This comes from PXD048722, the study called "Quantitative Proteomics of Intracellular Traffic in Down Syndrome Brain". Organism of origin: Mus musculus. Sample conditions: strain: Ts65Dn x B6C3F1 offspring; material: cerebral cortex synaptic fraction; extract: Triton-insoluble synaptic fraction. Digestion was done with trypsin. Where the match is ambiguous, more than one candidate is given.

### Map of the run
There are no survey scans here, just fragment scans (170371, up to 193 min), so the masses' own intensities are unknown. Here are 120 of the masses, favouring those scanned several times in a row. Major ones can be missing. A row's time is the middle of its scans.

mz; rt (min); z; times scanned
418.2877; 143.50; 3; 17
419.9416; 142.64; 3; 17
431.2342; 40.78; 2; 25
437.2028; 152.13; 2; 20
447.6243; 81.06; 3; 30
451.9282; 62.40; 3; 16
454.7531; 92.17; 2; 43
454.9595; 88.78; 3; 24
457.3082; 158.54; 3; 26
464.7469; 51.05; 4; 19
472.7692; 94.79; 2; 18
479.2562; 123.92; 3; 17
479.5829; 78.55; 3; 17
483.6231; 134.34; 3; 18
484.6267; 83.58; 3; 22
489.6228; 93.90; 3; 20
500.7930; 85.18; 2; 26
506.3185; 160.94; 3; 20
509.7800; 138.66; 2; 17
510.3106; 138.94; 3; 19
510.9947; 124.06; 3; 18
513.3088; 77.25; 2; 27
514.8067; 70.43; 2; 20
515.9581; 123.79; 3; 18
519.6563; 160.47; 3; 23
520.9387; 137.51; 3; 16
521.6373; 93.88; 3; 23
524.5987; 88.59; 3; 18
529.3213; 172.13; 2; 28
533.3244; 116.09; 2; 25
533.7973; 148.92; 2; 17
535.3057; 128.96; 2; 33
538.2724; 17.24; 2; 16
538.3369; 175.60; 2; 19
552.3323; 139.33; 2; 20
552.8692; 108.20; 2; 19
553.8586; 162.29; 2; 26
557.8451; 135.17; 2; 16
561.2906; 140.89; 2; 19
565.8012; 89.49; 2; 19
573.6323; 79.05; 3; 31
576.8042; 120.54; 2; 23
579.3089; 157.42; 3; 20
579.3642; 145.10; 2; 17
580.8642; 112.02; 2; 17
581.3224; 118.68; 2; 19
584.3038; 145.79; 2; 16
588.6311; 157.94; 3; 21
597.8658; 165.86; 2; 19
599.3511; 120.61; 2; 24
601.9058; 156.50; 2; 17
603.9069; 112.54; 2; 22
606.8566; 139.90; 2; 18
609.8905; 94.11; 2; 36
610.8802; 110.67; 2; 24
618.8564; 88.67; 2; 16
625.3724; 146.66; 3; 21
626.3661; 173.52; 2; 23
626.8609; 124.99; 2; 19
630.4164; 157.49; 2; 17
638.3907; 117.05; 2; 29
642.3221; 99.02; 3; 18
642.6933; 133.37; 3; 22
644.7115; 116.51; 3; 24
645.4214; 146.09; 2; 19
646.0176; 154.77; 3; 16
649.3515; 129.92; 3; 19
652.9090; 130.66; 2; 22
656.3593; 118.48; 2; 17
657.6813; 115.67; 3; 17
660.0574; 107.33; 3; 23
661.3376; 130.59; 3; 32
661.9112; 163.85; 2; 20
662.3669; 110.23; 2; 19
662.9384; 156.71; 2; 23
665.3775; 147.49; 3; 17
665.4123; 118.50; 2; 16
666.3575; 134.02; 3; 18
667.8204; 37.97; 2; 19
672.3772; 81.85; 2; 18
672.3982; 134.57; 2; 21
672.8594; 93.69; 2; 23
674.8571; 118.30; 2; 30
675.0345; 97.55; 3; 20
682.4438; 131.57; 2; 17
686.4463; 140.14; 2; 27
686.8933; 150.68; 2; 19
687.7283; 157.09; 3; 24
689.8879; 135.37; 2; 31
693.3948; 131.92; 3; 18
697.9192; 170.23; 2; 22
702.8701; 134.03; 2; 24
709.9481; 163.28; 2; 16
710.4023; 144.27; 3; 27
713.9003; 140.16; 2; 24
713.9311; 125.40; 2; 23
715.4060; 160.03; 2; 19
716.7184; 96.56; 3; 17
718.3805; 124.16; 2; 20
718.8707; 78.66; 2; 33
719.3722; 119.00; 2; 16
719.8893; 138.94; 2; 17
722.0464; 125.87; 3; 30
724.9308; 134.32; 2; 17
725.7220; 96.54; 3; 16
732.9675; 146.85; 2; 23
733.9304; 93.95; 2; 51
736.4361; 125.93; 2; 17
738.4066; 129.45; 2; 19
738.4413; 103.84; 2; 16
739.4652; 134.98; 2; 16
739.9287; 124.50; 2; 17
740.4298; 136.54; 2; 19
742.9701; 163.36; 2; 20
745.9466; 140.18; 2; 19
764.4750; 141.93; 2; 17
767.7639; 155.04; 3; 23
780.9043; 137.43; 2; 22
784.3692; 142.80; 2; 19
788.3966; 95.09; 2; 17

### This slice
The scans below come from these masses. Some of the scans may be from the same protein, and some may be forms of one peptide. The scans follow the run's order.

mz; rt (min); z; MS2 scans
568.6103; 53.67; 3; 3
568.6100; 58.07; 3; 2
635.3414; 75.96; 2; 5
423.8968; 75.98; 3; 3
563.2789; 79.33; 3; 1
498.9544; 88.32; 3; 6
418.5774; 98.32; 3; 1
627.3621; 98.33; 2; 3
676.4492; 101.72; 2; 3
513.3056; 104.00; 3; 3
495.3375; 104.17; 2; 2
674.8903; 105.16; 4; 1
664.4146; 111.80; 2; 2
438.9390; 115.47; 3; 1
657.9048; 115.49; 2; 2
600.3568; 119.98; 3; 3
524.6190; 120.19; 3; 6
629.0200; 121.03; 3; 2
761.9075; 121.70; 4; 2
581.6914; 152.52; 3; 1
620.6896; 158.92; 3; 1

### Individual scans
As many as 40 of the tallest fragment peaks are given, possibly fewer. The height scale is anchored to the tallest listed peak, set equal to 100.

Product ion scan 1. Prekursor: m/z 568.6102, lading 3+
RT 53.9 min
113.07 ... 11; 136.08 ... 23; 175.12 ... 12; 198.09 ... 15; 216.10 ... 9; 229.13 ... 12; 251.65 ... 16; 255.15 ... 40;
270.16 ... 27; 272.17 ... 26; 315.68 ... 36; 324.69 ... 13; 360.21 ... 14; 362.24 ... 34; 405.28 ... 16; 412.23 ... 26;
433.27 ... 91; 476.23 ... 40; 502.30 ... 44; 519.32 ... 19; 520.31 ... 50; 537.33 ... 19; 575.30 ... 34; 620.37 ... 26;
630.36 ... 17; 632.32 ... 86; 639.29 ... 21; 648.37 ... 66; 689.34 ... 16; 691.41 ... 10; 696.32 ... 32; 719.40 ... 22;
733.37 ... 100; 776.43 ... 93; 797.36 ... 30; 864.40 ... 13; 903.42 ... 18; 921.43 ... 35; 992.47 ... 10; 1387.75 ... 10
Assignments: 136.08 [imm(Y)], 175.12 [y1], 198.09 [internal-SQ-H2O], 216.10 [internal-SQ], 255.15 [y2-NH3], 272.17 [y2], 362.24 [b1], 405.28 [a2], 412.23 [y4-CH4SO], 433.27 [b2], 476.23 [y4], 502.30 [b3-H2O], 520.31 [b3], 575.30 [y5-CH4SO], 620.37 [a4], 630.36 [b4-H2O], 632.32 [y6-CH4SO], 639.29 [y5], 648.37 [b4], 691.41 [a5], 696.32 [y6], 719.40 [b5], 733.37 [y7-CH4SO], 776.43 [b6], 797.36 [y7], 864.40 [y8-CH4SO], 921.43 [y9-CH4SO], 992.47 [y10-CH4SO]
Match: [TMTpro]-GASQAGMTGYGM[Oxidation]PR (confidence 0.99)
From: Transgelin-3 (Tagln3, Q9R1Q8) (or a close relative)

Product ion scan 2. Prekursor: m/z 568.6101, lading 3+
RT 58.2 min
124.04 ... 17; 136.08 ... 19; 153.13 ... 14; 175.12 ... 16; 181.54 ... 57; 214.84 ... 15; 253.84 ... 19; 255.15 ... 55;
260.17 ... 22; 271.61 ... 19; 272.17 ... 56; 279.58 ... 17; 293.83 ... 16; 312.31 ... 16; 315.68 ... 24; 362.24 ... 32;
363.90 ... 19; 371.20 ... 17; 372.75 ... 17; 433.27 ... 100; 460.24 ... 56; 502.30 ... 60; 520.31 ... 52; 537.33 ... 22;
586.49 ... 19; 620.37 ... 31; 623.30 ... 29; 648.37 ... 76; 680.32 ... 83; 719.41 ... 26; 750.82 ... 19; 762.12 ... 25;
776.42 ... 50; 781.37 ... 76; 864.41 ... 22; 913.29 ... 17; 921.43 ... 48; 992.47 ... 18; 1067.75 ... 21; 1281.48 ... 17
Same precursor as scan 1, but 4 min later. A modification may sit on another residue here, which would move the fragments between the two sites. The peaks in common include that scan's b1, b2, b3, b4, b5, b6, y1 and y2.
Assignments: 136.08 [imm(Y)], 175.12 [y1], 255.15 [y2-NH3], 272.17 [y2], 362.24 [b1], 433.27 [b2], 460.24 [y4], 502.30 [b3-H2O], 520.31 [b3], 620.37 [a4], 623.30 [y5], 648.37 [b4], 680.32 [y6], 719.41 [b5], 776.42 [b6], 781.37 [y7], 864.41 [y8-CH4SO], 921.43 [y9-CH4SO], 992.47 [y10-CH4SO]
Match: [TMTpro]-GASQAGM[Oxidation]TGYGMPR (confidence 0.99)
From: Transgelin-3 (Tagln3, Q9R1Q8) (or a close relative)

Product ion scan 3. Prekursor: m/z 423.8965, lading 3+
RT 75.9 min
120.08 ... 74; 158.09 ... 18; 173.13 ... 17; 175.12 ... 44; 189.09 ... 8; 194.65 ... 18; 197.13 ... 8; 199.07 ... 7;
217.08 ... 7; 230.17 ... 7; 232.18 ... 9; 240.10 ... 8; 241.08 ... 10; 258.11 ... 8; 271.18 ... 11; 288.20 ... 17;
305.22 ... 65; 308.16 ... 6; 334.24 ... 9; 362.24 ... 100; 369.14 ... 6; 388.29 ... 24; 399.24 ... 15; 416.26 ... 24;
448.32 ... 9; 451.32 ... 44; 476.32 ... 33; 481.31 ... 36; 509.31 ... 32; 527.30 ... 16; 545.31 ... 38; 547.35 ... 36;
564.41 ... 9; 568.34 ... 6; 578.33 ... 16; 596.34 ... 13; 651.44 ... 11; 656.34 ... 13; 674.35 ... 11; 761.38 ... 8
Assignments: 120.08 [imm(F)], 158.09 [y1-NH3], 175.12 [y1], 189.09 [internal-SE-CO], 199.07 [internal-SE-H2O], 217.08 [internal-SE], 240.10 [internal-EQ-H2O], 258.11 [internal-EQ], 271.18 [y2-NH3], 288.20 [y2], 305.22 [tag ion], 334.24 [a1], 362.24 [b1], 399.24 [y3-NH3], 416.26 [y3], 481.31 [a2], 509.31 [b2], 527.30 [y4-H2O], 545.31 [y4], 568.34 [a3], 578.33 [b3-H2O], 596.34 [b3], 656.34 [y5-H2O], 674.35 [y5], 761.38 [y6]
Match: [TMTpro]-GFSEEQLR (confidence 0.99)
From: Transgelin-3 (Tagln3, Q9R1Q8)

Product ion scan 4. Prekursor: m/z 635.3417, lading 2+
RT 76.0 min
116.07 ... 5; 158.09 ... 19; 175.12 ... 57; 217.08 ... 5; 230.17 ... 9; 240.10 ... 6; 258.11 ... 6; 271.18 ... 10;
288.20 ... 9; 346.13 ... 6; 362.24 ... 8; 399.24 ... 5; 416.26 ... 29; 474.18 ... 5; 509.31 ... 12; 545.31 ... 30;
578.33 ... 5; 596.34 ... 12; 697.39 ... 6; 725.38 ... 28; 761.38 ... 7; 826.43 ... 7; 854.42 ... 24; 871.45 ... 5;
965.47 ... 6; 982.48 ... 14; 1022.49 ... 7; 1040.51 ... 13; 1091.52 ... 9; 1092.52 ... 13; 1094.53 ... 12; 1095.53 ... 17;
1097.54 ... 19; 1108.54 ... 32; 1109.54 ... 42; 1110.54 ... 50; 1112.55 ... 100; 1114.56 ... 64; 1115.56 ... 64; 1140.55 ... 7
The same neutral mass as scan 3, in a different charge state and at about the same time. The peaks in common include that scan's b1, b2, b3, y1, y2, y3, y4 and y6.
Assignments: 158.09 [y1-NH3], 175.12 [y1], 271.18 [y2-NH3], 288.20 [y2], 346.13 [internal-SEE], 362.24 [b1], 399.24 [y3-NH3], 416.26 [y3], 474.18 [internal-SEEQ], 509.31 [b2], 545.31 [y4], 578.33 [b3-H2O], 596.34 [b3], 697.39 [a4], 725.38 [b4], 761.38 [y6], 826.43 [a5], 854.42 [b5], 982.48 [b6]
Match: [TMTpro]-GFSEEQLR (confidence 0.99)
From: Transgelin-3 (Tagln3, Q9R1Q8)

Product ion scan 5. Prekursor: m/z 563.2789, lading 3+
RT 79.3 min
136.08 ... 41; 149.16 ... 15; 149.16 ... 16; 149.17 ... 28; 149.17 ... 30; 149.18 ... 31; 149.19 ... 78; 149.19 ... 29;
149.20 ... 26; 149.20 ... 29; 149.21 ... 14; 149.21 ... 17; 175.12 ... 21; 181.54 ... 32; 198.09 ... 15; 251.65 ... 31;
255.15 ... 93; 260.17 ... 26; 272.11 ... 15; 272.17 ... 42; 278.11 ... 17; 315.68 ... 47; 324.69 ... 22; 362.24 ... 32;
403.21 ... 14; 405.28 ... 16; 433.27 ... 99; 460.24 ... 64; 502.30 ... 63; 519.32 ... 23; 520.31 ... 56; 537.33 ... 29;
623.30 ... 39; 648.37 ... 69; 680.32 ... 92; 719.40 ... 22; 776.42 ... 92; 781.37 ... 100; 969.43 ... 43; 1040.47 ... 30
Against scan 2, the neutral mass is about 15.99 Da lighter. The peaks in common include that scan's b5, b6, y1, y2, y4, y5, y6 and y7.
Assignments: 136.08 [imm(Y)], 175.12 [y1], 255.15 [y2-NH3], 272.17 [y2], 278.11 [internal-GYG], 362.24 [b1], 403.21 [y3], 405.28 [a2], 433.27 [b2], 460.24 [y4], 502.30 [b3-H2O], 520.31 [b3], 623.30 [y5], 648.37 [b4], 680.32 [y6], 719.40 [b5], 776.42 [b6], 781.37 [y7], 969.43 [y9], 1040.47 [y10]
Match: [TMTpro]-GASQAGMTGYGMPR (confidence 0.99)
From: Transgelin-3 (Tagln3, Q9R1Q8) (or a close relative)

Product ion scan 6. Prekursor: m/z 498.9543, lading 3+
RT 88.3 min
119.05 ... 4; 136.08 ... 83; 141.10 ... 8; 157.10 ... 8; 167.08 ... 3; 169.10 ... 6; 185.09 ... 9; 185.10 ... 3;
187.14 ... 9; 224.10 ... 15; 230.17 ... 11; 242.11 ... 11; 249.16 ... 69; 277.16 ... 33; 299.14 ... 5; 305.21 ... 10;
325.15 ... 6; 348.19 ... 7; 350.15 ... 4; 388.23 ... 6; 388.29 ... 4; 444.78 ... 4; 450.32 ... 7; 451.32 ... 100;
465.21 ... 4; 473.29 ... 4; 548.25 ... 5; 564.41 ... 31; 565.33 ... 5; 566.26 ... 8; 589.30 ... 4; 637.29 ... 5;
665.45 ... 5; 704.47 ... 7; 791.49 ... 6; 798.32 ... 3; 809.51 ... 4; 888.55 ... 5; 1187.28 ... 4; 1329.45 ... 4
Assignments: 136.08 [imm(Y)], 141.10 [internal-AP-CO], 157.10 [internal-PS-CO], 167.08 [internal-PS-H2O], 169.10 [internal-AP], 185.09 [internal-PS], 224.10 [internal-PSG-H2O], 242.11 [internal-PSG], 249.16 [a2], 277.16 [b2], 299.14 [internal-GPSG], 305.21 [tag ion], 348.19 [b3], 444.78 [y6-H2O 2+], 451.32 [y1], 473.29 [y7-H2O 2+], 564.41 [y2], 565.33 [y9-H2O 2+], 589.30 [b6], 665.45 [y3], 704.47 [y4-H2O], 791.49 [y5-H2O], 809.51 [y5], 888.55 [y6-H2O]
Match: YLAPSGPSGTLK[TMTpro] (confidence 0.99)
From: Fascin (Fscn1, Q61553)

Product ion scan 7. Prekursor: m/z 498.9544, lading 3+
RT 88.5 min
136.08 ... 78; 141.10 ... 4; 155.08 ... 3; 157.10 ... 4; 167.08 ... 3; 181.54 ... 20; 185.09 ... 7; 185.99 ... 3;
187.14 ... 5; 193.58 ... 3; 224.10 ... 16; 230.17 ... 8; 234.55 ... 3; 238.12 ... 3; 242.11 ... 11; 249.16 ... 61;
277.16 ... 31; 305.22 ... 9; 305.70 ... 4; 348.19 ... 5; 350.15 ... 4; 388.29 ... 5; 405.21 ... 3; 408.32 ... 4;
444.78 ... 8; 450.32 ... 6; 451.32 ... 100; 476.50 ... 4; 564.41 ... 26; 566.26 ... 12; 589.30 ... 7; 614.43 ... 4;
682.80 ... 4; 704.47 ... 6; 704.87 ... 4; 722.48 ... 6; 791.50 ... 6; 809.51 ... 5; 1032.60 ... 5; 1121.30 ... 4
Same precursor as scan 6 and at about the same time. Recurring here: scan 6's b2, b3, b6, y1, y2 and y5.
Assignments: 136.08 [imm(Y)], 155.08 [internal-GP], 157.10 [internal-PS-CO], 167.08 [internal-PS-H2O], 185.09 [internal-PS], 224.10 [internal-PSG-H2O], 242.11 [internal-PSG], 249.16 [a2], 277.16 [b2], 305.22 [tag ion], 348.19 [b3], 444.78 [y6-H2O 2+], 451.32 [y1], 564.41 [y2], 589.30 [b6], 704.47 [y4-H2O], 722.48 [y4], 791.50 [y5-H2O], 809.51 [y5], 1032.60 [y8-H2O]
Match: YLAPSGPSGTLK[TMTpro] (confidence 0.99)
From: Fascin (Fscn1, Q61553)

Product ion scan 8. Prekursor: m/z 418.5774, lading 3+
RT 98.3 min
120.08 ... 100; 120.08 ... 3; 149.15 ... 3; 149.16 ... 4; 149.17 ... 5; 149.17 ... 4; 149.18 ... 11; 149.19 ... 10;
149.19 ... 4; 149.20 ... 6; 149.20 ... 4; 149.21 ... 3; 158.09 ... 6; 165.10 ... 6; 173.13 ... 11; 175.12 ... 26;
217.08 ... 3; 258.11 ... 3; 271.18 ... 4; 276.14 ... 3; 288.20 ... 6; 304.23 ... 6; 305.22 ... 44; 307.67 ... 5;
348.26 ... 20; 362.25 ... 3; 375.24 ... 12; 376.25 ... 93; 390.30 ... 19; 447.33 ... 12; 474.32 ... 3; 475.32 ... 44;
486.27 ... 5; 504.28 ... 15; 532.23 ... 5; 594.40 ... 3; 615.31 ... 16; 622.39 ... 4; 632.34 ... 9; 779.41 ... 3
Assignments: 120.08 [imm(F)], 158.09 [y1-NH3], 175.12 [y1], 217.08 [internal-ES], 258.11 [internal-QE], 271.18 [y2-NH3], 276.14 [internal-FQ], 288.20 [y2], 305.22 [tag ion], 307.67 [y5-H2O 2+], 348.26 [a1], 375.24 [y3], 376.25 [b1], 447.33 [a2], 475.32 [b2], 486.27 [y4-H2O], 504.28 [y4], 594.40 [a3], 615.31 [y5-NH3], 622.39 [b3], 632.34 [y5], 779.41 [y6]
Match: [TMTpro]-AVFQESIR (confidence 0.99)
From: Kinesin-like protein KIF2A (Kif2a, P28740)

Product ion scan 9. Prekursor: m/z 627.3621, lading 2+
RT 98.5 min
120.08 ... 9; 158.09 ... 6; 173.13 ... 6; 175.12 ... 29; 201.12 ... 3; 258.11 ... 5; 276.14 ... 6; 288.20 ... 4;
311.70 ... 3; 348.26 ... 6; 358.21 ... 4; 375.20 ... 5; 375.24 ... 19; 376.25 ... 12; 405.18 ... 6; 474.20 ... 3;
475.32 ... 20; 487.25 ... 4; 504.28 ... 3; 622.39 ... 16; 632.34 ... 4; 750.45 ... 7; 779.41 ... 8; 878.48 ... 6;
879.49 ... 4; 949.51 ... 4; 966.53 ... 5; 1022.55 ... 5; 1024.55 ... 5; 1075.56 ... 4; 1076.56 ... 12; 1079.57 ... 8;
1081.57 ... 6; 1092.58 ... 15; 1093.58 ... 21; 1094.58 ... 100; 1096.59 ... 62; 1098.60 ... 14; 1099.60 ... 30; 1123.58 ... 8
Same neutral mass as scan 8, at another charge and at about the same time. Shared peaks include that scan's b2, b3, y1, y2, y3, y4, y5 and y6.
Assignments: 120.08 [imm(F)], 158.09 [y1-NH3], 175.12 [y1], 288.20 [y2], 348.26 [a1], 358.21 [y3-NH3], 375.20 [internal-VFQ], 375.24 [y3], 376.25 [b1], 405.18 [internal-FQE], 475.32 [b2], 487.25 [y4-NH3], 504.28 [y4], 622.39 [b3], 632.34 [y5], 750.45 [b4], 779.41 [y6], 878.48 [y7], 879.49 [b5], 966.53 [b6]
Match: [TMTpro]-AVFQESIR (confidence 0.99)
From: Kinesin-like protein KIF2A (Kif2a, P28740)

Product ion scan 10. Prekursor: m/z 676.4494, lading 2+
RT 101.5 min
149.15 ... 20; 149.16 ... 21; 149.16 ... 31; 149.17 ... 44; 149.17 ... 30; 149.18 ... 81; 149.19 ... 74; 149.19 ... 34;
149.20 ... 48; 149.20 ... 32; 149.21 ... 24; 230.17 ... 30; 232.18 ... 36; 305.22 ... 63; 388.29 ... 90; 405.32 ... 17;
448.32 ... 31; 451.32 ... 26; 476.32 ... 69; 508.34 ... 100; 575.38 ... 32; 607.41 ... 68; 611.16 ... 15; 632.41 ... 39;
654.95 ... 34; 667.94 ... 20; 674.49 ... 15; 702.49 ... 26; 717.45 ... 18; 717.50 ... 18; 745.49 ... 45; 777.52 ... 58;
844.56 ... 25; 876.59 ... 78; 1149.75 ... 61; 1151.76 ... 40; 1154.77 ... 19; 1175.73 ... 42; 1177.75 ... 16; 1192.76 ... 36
Assignments: 305.22 [tag ion], 451.32 [y1], 508.34 [y2], 607.41 [y3], 632.41 [b3], 667.94 [parent-NH3 2+], 702.49 [y4-H2O], 717.50 [a4], 745.49 [b4], 844.56 [b5]
Match: QK[TMTpro]ALVGK[TMTpro] (confidence 0.90)
From: Phosphatidylinositide phosphatase SAC2 (Inpp5f, Q8CDA1)

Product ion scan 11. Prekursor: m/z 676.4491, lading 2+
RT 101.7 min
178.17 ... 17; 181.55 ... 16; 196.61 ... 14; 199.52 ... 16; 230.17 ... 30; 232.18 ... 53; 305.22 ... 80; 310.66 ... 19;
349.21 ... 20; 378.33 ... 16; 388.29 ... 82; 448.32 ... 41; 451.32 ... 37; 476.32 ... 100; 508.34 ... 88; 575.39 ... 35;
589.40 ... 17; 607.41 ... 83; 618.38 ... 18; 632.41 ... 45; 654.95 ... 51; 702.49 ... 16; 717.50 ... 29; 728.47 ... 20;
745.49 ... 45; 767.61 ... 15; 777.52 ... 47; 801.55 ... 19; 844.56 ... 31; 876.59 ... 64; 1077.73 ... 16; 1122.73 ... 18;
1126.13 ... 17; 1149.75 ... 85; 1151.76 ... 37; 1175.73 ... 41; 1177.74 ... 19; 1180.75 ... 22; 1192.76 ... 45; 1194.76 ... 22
Same precursor as scan 10 and at about the same time. The peaks in common include scan 10's b3, b4, b5, y1, y2 and y3.
Assignments: 305.22 [tag ion], 451.32 [y1], 508.34 [y2], 589.40 [y3-H2O], 607.41 [y3], 632.41 [b3], 702.49 [y4-H2O], 717.50 [a4], 728.47 [b4-NH3], 745.49 [b4], 844.56 [b5]
Match: QK[TMTpro]ALVGK[TMTpro] (confidence 0.95)
From: Phosphatidylinositide phosphatase SAC2 (Inpp5f, Q8CDA1)

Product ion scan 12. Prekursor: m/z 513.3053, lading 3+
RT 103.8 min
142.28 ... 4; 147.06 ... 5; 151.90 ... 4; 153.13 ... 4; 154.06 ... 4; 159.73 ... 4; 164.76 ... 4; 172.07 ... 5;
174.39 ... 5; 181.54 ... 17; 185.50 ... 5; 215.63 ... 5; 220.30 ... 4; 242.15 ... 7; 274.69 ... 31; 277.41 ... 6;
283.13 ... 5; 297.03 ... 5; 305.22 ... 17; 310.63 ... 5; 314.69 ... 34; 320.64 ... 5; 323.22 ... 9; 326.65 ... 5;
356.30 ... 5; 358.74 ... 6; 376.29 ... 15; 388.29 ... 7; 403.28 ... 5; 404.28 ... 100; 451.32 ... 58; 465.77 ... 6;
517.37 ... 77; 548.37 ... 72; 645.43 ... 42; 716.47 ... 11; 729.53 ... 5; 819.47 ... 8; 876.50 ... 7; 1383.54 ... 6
Assignments: 172.07 [internal-GN], 242.15 [internal-IQ], 274.69 [y2 2+], 305.22 [tag ion], 376.29 [a1], 404.28 [b1], 451.32 [y1], 517.37 [b2], 548.37 [y2], 645.43 [b3], 716.47 [b4], 819.47 [b5], 876.50 [b6]
Match: [TMTpro]-VIQACGNPK[TMTpro] (confidence 0.99)
From: Glypican-1 (Gpc1, Q9QZF2)

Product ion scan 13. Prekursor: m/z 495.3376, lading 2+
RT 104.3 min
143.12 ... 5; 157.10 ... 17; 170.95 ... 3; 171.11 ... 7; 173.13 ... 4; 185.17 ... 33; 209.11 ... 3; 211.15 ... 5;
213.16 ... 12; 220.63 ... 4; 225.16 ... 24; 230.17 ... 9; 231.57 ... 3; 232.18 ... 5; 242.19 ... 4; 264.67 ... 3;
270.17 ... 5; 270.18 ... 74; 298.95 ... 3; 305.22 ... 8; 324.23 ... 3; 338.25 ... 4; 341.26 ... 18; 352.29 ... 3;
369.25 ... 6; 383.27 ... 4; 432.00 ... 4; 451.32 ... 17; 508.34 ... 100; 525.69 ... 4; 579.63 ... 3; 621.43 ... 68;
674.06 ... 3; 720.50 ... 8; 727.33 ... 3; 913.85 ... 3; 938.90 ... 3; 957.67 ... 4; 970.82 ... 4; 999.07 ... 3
Assignments: 143.12 [internal-GL-CO], 157.10 [b2], 171.11 [internal-GL], 185.17 [internal-LV-CO], 213.16 [internal-LV], 242.19 [a3], 270.18 [b3], 305.22 [tag ion], 341.26 [a4], 369.25 [b4], 383.27 [internal-GLVI], 451.32 [y1], 508.34 [y2], 621.43 [y3], 720.50 [y4]
Match: VGLVIGK[TMTpro] (confidence 0.95)
From: Far upstream element (FUSE) binding protein 3 (Fubp3, Q3TIX6)

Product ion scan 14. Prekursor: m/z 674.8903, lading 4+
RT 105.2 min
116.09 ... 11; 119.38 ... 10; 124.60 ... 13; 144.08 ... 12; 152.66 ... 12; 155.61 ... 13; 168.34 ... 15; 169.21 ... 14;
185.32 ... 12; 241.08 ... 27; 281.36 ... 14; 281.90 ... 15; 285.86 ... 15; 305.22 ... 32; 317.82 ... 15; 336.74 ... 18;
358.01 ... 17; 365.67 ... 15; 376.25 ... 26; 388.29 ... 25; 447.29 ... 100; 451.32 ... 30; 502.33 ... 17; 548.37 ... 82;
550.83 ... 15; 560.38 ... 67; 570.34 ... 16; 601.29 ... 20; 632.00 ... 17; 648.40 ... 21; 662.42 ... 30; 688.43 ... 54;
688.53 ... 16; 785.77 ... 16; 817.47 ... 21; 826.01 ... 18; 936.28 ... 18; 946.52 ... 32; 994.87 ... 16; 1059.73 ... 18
Assignments: 305.22 [tag ion], 376.25 [b1], 447.29 [b2], 451.32 [y1], 548.37 [y2], 560.38 [b3], 648.40 [internal-SK[TMTpro]Q], 662.42 [y3], 688.43 [b4], 817.47 [b5], 946.52 [b6]
Match: [TMTpro]-AALQEEEQASK[TMTpro]QINPK[TMTpro] (confidence 0.99)
From: Kinesin-like protein KIF2A (Kif2a, P28740)

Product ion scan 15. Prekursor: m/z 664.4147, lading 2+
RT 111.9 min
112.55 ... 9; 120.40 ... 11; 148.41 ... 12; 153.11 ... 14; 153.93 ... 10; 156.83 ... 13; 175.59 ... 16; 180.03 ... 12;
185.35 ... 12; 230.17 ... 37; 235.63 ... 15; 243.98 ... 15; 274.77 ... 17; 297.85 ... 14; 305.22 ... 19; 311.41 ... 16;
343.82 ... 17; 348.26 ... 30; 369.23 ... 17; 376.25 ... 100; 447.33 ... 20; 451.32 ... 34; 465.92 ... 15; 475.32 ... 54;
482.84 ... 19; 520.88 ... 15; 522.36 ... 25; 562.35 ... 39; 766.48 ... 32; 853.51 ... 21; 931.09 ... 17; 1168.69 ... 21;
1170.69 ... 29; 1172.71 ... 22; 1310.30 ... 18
Assignments: 305.22 [tag ion], 348.26 [a1], 376.25 [b1], 447.33 [a2], 451.32 [y1], 475.32 [b2], 522.36 [y2], 562.35 [b3], 766.48 [y4], 853.51 [y5]
Match: [TMTpro]-AVSPFAK[TMTpro] (confidence 0.95)
From: Phosphatidylinositide phosphatase SAC2 (Inpp5f, Q8CDA1)

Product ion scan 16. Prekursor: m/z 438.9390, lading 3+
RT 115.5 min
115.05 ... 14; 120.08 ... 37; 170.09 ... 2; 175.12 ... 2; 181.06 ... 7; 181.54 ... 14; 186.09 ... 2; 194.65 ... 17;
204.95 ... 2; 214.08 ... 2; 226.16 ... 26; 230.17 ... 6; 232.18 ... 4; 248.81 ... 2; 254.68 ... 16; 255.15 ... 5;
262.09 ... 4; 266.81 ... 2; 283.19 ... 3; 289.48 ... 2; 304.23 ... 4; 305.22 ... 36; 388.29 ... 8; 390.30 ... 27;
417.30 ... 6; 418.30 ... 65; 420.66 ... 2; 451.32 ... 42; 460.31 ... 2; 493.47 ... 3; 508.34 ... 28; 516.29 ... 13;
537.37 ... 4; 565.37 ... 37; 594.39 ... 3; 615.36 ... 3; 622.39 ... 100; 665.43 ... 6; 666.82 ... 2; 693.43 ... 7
Assignments: 115.05 [internal-GG], 120.08 [imm(F)], 186.09 [internal-GAG], 226.16 [y1 2+], 254.68 [y2 2+], 283.19 [y3 2+], 305.22 [tag ion], 390.30 [a1], 418.30 [b1], 451.32 [y1], 508.34 [y2], 537.37 [a2], 565.37 [b2], 594.39 [a3], 622.39 [b3], 665.43 [a4], 693.43 [b4]
Match: [TMTpro]-LFGAGGGK[TMTpro] (confidence 0.99)
From: Charged multivesicular body protein 4b (Chmp4b, Q9D8B3)

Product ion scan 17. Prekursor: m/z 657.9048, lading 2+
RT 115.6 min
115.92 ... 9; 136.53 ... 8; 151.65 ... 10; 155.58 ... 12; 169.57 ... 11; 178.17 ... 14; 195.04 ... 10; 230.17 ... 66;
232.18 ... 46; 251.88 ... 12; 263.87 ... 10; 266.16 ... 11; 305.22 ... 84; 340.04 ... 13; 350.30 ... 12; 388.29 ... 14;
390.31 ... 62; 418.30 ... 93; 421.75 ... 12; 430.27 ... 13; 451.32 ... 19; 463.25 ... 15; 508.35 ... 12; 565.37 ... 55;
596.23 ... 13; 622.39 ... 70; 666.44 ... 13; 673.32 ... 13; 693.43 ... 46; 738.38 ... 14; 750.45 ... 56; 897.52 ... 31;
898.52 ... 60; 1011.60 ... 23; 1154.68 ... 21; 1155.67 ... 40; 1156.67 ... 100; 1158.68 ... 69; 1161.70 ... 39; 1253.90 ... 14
Same neutral mass as scan 16, at another charge and at about the same time. The peaks in common include that scan's b1, b2, b3, b4, y1 and y2.
Assignments: 305.22 [tag ion], 390.31 [a1], 418.30 [b1], 451.32 [y1], 508.35 [y2], 565.37 [b2], 622.39 [b3], 693.43 [b4], 750.45 [b5], 897.52 [y7]
Match: [TMTpro]-LFGAGGGK[TMTpro] (confidence 0.99)
From: Charged multivesicular body protein 4b (Chmp4b, Q9D8B3)

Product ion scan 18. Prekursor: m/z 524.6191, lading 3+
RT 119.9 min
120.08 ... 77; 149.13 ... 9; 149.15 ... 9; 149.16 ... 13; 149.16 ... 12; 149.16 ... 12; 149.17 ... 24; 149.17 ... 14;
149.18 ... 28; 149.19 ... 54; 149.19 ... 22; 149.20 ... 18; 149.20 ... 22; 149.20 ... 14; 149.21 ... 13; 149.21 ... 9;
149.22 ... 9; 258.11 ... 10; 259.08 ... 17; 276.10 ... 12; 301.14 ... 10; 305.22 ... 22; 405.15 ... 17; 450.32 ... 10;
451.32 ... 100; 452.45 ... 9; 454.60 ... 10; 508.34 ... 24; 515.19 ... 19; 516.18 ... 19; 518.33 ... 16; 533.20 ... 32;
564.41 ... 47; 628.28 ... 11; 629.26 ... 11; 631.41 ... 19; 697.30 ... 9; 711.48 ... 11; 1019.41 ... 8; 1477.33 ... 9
Assignments: 120.08 [imm(F)], 258.11 [internal-EQ], 259.08 [b2-NH3], 276.10 [b2], 305.22 [tag ion], 405.15 [b3], 451.32 [y1], 515.19 [b4-H2O], 516.18 [b4-NH3], 533.20 [b4], 564.41 [y2], 628.28 [b5-H2O], 629.26 [b5-NH3], 711.48 [y3]
Match: QM[Oxidation]EQISQFLK[TMTpro] (confidence 0.99)
From: Transgelin-3 (Tagln3, Q9R1Q8)

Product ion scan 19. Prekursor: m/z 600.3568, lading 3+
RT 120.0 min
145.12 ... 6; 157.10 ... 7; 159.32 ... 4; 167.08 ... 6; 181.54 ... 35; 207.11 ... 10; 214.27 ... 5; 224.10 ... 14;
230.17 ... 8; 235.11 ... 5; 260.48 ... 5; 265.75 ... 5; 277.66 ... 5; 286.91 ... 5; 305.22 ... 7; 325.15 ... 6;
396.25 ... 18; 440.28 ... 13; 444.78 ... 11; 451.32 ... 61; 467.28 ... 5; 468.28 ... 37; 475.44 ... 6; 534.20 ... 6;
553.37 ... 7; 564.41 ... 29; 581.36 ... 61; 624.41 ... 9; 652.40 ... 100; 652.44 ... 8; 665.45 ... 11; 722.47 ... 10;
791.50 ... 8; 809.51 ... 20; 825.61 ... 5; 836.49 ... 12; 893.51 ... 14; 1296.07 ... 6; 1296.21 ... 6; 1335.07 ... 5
Against scan 7, this peptide measures about 304.21 Da heavier. Shared peaks include that scan's y1, y2, y4 and y5. Moved by the same mass: that scan's b2 to 581.36, b3 to 652.40, b6 to 893.51.
Assignments: 305.22 [tag ion], 396.25 [y5-H2O 2+], 440.28 [a1], 444.78 [y6-H2O 2+], 451.32 [y1], 468.28 [b1], 553.37 [a2], 564.41 [y2], 581.36 [b2], 624.41 [a3], 652.40 [b3], 665.45 [y3], 722.47 [y4], 791.50 [y5-H2O], 809.51 [y5], 836.49 [b5], 893.51 [b6]
Match: [TMTpro]-YLAPSGPSGTLK[TMTpro] (confidence 0.99)
From: Fascin (Fscn1, Q61553)

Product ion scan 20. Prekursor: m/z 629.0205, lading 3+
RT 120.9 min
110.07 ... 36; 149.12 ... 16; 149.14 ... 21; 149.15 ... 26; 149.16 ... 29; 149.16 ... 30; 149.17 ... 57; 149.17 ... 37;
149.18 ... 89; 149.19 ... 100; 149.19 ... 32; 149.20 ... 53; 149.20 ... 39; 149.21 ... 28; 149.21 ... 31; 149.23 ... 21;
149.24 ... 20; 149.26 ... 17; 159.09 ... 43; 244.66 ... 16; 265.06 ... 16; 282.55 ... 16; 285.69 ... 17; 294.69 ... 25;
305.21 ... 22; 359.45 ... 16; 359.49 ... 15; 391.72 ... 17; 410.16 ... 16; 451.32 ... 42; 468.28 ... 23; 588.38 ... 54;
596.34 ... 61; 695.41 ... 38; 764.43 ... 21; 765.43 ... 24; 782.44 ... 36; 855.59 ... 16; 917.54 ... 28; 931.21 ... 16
Assignments: 110.07 [imm(H)], 159.09 [imm(W)], 294.69 [y2 2+], 305.21 [tag ion], 451.32 [y1], 468.28 [b1], 588.38 [y2], 596.34 [b2], 695.41 [b3], 764.43 [b4-H2O], 782.44 [b4], 917.54 [y5]
Match: [TMTpro]-YQVSWSLEHK[TMTpro] (confidence 0.99)
From: Translocon-associated protein subunit delta (Ssr4, Q62186)

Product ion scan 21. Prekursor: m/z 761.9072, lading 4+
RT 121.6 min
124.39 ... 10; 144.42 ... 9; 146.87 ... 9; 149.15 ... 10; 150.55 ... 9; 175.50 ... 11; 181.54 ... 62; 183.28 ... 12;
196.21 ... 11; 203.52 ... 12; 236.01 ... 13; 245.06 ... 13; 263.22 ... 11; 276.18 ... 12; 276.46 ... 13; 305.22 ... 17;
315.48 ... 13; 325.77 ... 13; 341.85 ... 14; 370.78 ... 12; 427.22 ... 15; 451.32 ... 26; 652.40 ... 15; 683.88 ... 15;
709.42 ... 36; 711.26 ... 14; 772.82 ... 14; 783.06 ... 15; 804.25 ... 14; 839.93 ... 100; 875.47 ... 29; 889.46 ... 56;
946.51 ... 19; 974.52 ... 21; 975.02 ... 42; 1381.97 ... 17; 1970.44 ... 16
Assignments: 305.22 [tag ion], 451.32 [y1], 652.40 [y3], 709.42 [y4], 839.93 [b12 2+], 889.46 [b13 2+], 974.52 [b15 2+], 975.02 [b15 2+ isotope]
Match: [TMTpro]-GFSEEQLRQGQNVIGLQM[Oxidation]GSNK[TMTpro] (confidence 0.90)
From: Transgelin-3 (Tagln3, Q9R1Q8)

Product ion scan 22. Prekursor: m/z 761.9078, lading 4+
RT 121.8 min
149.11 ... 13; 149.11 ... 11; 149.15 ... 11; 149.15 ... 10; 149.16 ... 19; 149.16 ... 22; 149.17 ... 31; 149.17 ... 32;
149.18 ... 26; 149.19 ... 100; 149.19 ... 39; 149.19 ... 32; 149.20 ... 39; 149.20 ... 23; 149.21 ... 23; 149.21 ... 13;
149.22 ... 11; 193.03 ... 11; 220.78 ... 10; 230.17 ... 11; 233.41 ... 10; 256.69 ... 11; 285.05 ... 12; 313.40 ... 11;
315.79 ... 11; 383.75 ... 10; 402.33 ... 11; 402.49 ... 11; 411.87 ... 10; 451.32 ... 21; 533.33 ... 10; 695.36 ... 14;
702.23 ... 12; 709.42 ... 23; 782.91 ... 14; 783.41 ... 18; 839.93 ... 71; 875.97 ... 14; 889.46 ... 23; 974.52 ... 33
Same precursor as scan 21 and at about the same time. The peaks in common include scan 21's b12 2+, b13 2+, b15 2+, y1 and y4.
Assignments: 451.32 [y1], 709.42 [y4], 782.91 [b11 2+], 783.41 [b11 2+ isotope], 839.93 [b12 2+], 889.46 [b13 2+], 974.52 [b15 2+]
Match: [TMTpro]-GFSEEQLRQGQNVIGLQM[Oxidation]GSNK[TMTpro] (confidence 0.90)
From: Transgelin-3 (Tagln3, Q9R1Q8)

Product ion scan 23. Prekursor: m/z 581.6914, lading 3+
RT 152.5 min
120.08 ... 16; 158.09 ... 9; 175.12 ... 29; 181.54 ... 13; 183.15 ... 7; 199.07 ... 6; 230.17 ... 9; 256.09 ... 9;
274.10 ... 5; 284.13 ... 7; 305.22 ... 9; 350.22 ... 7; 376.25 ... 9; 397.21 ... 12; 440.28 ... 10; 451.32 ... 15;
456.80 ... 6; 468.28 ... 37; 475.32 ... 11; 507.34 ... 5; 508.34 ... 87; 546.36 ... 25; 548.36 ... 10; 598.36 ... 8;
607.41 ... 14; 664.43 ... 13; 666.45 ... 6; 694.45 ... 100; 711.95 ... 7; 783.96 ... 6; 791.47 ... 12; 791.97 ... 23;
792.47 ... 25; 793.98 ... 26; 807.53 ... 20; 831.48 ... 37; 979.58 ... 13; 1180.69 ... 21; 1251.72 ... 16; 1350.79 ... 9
Assignments: 120.08 [imm(F)], 158.09 [y1-NH3], 175.12 [y1], 284.13 [internal-PGE], 305.22 [tag ion], 376.25 [b1], 397.21 [internal-PGEL], 456.80 [b6 2+], 475.32 [b2], 546.36 [b3], 548.36 [y4], 598.36 [b9 2+], 831.48 [y7], 1180.69 [y10-NH3], 1251.72 [y11-NH3], 1350.79 [y12-NH3]
Match: [TMTpro]-AVAPLRPGELLFR (confidence 0.99)
From: Histone-lysine N-methyltransferase SMYD3 (Smyd3, Q9CWR2)

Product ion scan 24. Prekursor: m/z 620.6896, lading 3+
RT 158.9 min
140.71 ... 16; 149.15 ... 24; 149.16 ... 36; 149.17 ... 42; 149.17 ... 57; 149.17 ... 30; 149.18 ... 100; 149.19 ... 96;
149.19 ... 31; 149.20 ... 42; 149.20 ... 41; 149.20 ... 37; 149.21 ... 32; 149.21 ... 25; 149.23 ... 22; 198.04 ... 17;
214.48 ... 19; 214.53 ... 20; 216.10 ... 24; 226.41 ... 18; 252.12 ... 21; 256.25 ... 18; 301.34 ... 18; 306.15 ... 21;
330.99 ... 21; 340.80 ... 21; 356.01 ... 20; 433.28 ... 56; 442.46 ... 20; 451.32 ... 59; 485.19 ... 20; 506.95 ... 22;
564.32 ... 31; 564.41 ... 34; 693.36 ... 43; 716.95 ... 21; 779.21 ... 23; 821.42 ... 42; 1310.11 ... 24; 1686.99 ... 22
Against scan 18, the neutral mass is about 288.21 Da heavier. Shared peaks include that scan's y1 and y2. Shifted by that mass: scan 18's b2 to 564.32, b3 to 693.36, b4 to 821.42.
Assignments: 433.28 [b1], 451.32 [y1], 564.32 [b2], 564.41 [y2], 693.36 [b3], 821.42 [b4]
Match: [TMTpro]-QMEQISQFLK[TMTpro] (confidence 0.99)
From: Transgelin-3 (Tagln3, Q9R1Q8)

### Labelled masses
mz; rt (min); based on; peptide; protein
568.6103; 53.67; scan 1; [TMTpro]-GASQAGMTGYGM[Oxidation]PR; Tagln3 (or a close relative)
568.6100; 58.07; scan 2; [TMTpro]-GASQAGM[Oxidation]TGYGMPR; Tagln3 (or a close relative)
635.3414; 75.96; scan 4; [TMTpro]-GFSEEQLR; Tagln3
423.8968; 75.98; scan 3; [TMTpro]-GFSEEQLR; Tagln3
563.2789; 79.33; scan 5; [TMTpro]-GASQAGMTGYGMPR; Tagln3 (or a close relative)
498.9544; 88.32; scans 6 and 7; YLAPSGPSGTLK[TMTpro]; Fscn1
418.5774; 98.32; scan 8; [TMTpro]-AVFQESIR; Kif2a
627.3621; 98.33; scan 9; [TMTpro]-AVFQESIR; Kif2a
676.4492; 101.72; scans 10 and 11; QK[TMTpro]ALVGK[TMTpro]; Inpp5f
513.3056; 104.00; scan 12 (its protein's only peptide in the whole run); [TMTpro]-VIQACGNPK[TMTpro]; Gpc1 (rests on one peptide)
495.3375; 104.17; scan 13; VGLVIGK[TMTpro]; Fubp3
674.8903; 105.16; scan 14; [TMTpro]-AALQEEEQASK[TMTpro]QINPK[TMTpro]; Kif2a
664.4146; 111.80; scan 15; [TMTpro]-AVSPFAK[TMTpro]; Inpp5f
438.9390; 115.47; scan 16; [TMTpro]-LFGAGGGK[TMTpro]; Chmp4b
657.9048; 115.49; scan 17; [TMTpro]-LFGAGGGK[TMTpro]; Chmp4b
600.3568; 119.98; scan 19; [TMTpro]-YLAPSGPSGTLK[TMTpro]; Fscn1
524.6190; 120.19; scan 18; QM[Oxidation]EQISQFLK[TMTpro]; Tagln3
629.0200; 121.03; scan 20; [TMTpro]-YQVSWSLEHK[TMTpro]; Ssr4
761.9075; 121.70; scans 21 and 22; [TMTpro]-GFSEEQLRQGQNVIGLQM[Oxidation]GSNK[TMTpro]; Tagln3
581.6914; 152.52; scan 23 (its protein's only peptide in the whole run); [TMTpro]-AVAPLRPGELLFR; Smyd3 (rests on one peptide)
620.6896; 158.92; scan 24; [TMTpro]-QMEQISQFLK[TMTpro]; Tagln3

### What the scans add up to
- Scans 1, 2, 3, 4, 5, 18, 21, 22 and 24: 4 peptides of Transgelin-3 (Tagln3, Q9R1Q8). These scans cover residues 89-98 and 161-196 of its 199 residues. 1 of the peptides could also come from a close relative.
- Scans 8, 9 and 14: 2 peptides of Kinesin-like protein KIF2A (Kif2a, P28740). These scans cover residues 629-636 and 685-700 of its 705 residues.
- Scans 10, 11 and 15: 2 peptides of Phosphatidylinositide phosphatase SAC2 (Inpp5f, Q8CDA1). These scans cover residues 70-76 and 1067-1073 of its 1132 residues.